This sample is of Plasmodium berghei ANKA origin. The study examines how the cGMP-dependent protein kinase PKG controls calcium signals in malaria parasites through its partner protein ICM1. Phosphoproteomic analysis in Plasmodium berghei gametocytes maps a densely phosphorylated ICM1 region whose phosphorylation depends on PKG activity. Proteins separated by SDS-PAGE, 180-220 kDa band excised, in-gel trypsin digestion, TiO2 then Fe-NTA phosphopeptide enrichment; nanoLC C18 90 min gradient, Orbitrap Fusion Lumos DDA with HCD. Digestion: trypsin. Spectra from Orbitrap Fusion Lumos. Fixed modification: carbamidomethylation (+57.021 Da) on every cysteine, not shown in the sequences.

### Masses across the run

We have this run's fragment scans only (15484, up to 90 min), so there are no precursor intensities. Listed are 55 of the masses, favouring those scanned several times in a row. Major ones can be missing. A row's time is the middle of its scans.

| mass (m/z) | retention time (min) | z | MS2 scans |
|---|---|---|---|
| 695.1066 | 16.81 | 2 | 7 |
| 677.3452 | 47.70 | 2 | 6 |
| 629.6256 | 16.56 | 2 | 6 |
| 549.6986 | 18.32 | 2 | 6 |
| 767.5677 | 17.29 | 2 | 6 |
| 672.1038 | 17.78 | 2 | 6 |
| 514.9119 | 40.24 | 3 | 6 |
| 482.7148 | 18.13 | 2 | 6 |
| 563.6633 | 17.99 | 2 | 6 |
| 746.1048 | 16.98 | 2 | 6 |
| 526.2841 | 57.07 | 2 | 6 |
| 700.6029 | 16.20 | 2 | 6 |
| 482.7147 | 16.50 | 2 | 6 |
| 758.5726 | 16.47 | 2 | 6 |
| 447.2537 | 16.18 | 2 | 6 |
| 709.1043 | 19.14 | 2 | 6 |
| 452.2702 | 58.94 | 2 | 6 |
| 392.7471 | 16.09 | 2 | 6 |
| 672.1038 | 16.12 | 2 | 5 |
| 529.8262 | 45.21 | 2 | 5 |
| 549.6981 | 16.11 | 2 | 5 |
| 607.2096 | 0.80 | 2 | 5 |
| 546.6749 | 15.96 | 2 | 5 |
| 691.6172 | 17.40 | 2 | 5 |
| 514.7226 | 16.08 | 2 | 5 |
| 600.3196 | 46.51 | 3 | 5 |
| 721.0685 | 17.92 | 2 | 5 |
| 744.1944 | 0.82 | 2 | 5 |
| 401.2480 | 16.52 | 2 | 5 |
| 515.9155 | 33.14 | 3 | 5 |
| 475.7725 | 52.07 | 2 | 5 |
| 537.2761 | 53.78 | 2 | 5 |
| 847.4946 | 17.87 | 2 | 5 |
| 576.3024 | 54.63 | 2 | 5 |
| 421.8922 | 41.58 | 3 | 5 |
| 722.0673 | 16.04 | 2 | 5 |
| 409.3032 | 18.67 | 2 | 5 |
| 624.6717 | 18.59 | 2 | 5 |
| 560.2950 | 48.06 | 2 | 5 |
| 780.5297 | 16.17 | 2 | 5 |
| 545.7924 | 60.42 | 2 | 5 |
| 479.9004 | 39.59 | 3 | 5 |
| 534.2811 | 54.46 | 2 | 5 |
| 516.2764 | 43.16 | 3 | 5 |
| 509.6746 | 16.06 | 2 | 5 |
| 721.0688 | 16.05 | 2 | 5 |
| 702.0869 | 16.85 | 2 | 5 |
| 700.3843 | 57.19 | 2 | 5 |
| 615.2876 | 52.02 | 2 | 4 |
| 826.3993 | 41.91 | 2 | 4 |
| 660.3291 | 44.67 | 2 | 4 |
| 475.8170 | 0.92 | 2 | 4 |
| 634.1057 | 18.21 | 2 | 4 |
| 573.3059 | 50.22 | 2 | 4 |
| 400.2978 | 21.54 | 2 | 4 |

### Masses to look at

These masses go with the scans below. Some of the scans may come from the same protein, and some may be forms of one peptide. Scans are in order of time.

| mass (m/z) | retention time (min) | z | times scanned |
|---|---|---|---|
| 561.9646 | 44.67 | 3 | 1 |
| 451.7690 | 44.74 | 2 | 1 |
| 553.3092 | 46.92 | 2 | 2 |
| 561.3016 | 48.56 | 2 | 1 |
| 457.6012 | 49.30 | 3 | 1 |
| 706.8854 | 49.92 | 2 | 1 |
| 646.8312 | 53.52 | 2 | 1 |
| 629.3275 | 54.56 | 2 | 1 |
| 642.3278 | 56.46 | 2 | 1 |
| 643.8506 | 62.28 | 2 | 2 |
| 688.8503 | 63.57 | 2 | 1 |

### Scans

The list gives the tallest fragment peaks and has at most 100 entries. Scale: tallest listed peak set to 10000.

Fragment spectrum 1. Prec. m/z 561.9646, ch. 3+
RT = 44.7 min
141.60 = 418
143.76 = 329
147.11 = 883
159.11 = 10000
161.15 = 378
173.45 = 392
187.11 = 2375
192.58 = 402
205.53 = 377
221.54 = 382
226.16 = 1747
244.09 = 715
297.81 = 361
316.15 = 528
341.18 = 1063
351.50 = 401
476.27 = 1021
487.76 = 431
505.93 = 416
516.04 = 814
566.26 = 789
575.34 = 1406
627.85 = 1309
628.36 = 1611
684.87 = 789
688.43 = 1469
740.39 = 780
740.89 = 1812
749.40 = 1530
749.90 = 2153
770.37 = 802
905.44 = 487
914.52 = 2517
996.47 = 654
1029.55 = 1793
Putative peptide: SVENPKDPELVESIK
Assignment confidence: 99%
Assigned peaks: y1 = 147.11 | a2 = 159.11 | b2 = 187.11 | int PK = 226.16 | int EN = 244.09 | b3 = 316.15 | int PKD = 341.18 | y4 = 476.27 | y5 = 575.34 | y11 2+ = 627.85 | y11 2+ 13C = 628.36 | y12 2+ = 684.87 | y6 = 688.43 | y13-H2O 2+ = 740.39 | y13 2+ = 749.40 | y13 2+ 13C = 749.90 | b7 = 770.37 | y8 = 914.52 | b9 = 996.47 | y9 = 1029.55

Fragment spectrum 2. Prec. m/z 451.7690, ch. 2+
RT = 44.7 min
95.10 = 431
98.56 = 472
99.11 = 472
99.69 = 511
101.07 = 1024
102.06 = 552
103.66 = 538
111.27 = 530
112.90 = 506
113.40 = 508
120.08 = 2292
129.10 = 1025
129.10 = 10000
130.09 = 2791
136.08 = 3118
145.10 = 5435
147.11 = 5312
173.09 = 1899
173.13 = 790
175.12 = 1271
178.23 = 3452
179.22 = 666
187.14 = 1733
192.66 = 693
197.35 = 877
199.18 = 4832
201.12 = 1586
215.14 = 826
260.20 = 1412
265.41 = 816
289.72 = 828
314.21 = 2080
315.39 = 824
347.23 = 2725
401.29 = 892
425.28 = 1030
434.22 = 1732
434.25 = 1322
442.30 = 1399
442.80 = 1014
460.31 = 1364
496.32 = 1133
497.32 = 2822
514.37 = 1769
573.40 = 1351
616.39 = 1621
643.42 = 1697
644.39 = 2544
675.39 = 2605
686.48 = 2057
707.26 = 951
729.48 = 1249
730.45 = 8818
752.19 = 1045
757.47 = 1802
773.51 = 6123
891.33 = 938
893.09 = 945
Putative peptide: TASEIILR
Assignment confidence: 85%
Assigned peaks: imm E = 102.06 | a2 = 145.10 | b2 = 173.09 | y1 = 175.12 | y3 = 401.29 | y4 = 514.37 | y5 = 643.42 | y6 = 730.45

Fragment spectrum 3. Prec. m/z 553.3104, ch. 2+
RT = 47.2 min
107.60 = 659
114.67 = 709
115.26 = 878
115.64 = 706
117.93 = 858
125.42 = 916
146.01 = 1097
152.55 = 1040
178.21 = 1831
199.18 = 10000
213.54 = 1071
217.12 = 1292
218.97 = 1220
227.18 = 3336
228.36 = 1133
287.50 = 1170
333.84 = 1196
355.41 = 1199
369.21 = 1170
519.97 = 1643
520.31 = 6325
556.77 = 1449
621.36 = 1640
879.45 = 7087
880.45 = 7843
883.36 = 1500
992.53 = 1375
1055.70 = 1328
Putative peptide: IIEETPYIK
Assignment confidence: 99%
Assigned peaks: a2 = 199.18 | b2 = 227.18 | y4 = 520.31 | y5 = 621.36 | y7 = 879.45 | y7 13C = 880.45 | y8 = 992.53

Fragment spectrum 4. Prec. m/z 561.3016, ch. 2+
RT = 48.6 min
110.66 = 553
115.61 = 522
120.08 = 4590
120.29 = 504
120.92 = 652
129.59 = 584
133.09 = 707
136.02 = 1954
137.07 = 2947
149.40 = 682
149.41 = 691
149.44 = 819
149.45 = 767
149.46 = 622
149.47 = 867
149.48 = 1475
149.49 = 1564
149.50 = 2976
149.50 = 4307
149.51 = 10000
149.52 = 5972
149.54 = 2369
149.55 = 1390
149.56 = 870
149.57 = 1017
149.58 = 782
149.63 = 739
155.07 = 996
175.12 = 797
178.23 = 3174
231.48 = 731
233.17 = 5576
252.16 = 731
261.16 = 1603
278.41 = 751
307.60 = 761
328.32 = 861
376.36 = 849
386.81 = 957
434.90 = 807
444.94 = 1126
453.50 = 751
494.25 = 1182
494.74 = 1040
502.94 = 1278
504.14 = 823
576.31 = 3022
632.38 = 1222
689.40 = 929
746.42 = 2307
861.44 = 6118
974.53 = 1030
Putative peptide: FIDGISTVNR
Assignment confidence: 99%
Assigned peaks: imm F = 120.08 | y1 = 175.12 | a2 = 233.17 | b2 = 261.16 | y5 = 576.31 | y6 = 689.40 | y7 = 746.42 | y8 = 861.44 | y9 = 974.53

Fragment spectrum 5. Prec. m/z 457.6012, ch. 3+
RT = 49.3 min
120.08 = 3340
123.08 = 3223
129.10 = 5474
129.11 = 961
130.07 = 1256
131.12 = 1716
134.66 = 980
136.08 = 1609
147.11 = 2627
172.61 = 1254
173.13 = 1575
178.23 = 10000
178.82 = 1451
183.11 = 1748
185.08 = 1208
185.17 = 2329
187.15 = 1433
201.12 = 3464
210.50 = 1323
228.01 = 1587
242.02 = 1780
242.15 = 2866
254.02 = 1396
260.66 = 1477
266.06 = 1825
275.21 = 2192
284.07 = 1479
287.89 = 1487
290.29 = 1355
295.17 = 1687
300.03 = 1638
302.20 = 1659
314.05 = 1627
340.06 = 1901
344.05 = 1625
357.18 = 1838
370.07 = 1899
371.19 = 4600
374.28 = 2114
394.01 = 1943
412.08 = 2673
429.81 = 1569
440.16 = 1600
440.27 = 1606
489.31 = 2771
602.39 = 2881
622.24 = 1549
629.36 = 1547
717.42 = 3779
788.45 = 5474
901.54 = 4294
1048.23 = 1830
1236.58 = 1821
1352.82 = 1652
Putative peptide: IQEVIADLDVKK
Assignment confidence: 99%
Assigned peaks: y1-H2O = 129.10 | y1 = 147.11 | b2 = 242.15 | y2 = 275.21 | int QEV = 357.18 | b3 = 371.19 | y3 = 374.28 | y4 = 489.31 | y5 = 602.39 | y11 2+ = 629.36 | y6 = 717.42 | y7 = 788.45 | y8 = 901.54

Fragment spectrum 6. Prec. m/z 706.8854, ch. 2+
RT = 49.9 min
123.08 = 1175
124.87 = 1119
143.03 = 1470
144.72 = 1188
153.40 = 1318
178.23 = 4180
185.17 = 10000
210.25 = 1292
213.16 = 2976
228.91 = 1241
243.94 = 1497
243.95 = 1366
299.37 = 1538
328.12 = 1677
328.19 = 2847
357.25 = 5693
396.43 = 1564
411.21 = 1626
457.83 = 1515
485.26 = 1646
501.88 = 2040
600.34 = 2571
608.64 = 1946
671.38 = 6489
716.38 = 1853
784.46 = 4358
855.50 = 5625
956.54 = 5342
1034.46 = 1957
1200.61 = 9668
Putative peptide: LVDETAIANEPIK
Assignment confidence: 99%
Assigned peaks: a2 = 185.17 | b2 = 213.16 | b3 = 328.19 | y3 = 357.25 | y5 = 600.34 | y6 = 671.38 | y7 = 784.46 | y8 = 855.50 | y9 = 956.54 | y11 = 1200.61

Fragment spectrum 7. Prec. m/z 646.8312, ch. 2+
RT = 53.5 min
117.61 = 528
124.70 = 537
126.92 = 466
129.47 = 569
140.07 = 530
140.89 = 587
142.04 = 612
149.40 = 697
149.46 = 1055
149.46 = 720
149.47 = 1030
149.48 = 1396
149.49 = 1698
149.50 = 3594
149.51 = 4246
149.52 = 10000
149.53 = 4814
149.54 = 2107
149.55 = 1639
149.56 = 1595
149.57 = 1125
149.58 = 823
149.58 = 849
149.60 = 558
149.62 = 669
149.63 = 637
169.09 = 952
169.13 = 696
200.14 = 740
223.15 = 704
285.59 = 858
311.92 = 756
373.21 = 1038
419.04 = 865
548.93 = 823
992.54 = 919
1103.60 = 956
Putative peptide: unknown

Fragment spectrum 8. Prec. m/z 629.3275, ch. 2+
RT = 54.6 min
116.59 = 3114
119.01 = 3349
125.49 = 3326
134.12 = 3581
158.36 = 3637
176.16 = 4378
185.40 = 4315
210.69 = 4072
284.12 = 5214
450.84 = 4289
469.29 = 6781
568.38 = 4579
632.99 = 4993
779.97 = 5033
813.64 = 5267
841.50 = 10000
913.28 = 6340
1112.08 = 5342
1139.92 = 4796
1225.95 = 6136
Putative peptide: no reliable match

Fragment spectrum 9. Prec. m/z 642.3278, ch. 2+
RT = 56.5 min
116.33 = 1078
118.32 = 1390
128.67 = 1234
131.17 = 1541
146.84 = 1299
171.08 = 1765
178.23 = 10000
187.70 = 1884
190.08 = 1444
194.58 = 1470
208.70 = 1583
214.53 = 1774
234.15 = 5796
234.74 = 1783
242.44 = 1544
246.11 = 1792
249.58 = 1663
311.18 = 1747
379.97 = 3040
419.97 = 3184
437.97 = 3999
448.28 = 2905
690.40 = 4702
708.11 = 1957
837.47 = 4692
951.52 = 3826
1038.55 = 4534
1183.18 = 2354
Putative peptide: SGTSNFLETISK
Assignment confidence: 99%
Assigned peaks: y2 = 234.15 | b3 = 246.11 | y4 = 448.28 | y6 = 690.40 | y7 = 837.47 | y8 = 951.52 | y9 = 1038.55

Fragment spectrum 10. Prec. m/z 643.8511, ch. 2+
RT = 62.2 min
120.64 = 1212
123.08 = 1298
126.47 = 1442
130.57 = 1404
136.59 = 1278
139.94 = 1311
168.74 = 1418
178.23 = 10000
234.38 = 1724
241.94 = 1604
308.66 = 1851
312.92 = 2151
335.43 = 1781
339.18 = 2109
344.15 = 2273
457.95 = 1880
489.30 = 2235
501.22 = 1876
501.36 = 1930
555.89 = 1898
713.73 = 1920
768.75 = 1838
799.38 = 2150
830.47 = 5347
Putative peptide: DDLINNLGTIAK
Assignment confidence: 90%
Assigned peaks: b3 = 344.15 | y5 = 489.30 | y8 = 830.47

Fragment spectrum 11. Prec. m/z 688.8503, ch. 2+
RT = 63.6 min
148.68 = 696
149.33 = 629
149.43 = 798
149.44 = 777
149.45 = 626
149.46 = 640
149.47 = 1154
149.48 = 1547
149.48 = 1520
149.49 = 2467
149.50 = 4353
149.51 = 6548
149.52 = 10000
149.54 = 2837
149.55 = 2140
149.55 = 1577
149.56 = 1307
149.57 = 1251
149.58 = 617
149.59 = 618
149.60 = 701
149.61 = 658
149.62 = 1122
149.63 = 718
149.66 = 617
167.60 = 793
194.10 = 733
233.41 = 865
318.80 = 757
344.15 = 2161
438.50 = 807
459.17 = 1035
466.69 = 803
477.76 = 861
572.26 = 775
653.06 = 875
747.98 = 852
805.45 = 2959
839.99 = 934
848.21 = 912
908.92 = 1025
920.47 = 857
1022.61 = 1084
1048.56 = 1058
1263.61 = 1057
Putative peptide: IDDLDPAIFETK
Assignment confidence: 90%
Assigned peaks: b3 = 344.15 | b5 = 572.26 | y7 = 805.45 | y8 = 920.47 | y11 = 1263.61

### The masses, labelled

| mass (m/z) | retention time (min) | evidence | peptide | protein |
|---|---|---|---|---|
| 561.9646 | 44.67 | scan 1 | SVENPKDPELVESIK | Endoplasmin, putative (A0A509B0M9) |
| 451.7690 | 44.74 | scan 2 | TASEIILR | Phosphoinositide-binding protein, putative (A0A509AH92) |
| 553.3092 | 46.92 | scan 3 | IIEETPYIK | Phosphoinositide-binding protein, putative (A0A509AH92) |
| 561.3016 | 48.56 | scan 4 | FIDGISTVNR | Structural maintenance of chromosomes protein (A0A509AU41) |
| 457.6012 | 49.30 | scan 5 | IQEVIADLDVKK | Structural maintenance of chromosomes protein (A0A509AU41) |
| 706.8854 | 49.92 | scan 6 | LVDETAIANEPIK | Structural maintenance of chromosomes protein (A0A509AU41) |
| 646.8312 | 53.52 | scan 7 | unassigned | - |
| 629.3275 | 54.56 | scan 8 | unassigned | - |
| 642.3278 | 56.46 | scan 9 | SGTSNFLETISK | Endoplasmin, putative (A0A509B0M9) |
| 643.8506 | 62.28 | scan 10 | DDLINNLGTIAK | Endoplasmin, putative (A0A509B0M9) |
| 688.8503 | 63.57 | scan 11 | IDDLDPAIFETK | Endoplasmin, putative (A0A509B0M9) |

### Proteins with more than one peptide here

- Scans 1, 9, 10 and 11: 4 peptides of Endoplasmin, putative (PBANKA_1437300, A0A509B0M9). These scans cover residues 152-175, 713-727 and 767-778 of its 808 residues.
- Scans 2 and 3: 2 peptides of Phosphoinositide-binding protein, putative (PBANKA_0618200, A0A509AH92). These scans cover residues 238-245 and 1300-1308 of its 1916 residues.
- Scans 4, 5 and 6: 3 peptides of Structural maintenance of chromosomes protein (PBANKA_1416900, A0A509AU41). These scans cover residues 285-297, 1041-1052 and 1186-1195 of its 1227 residues.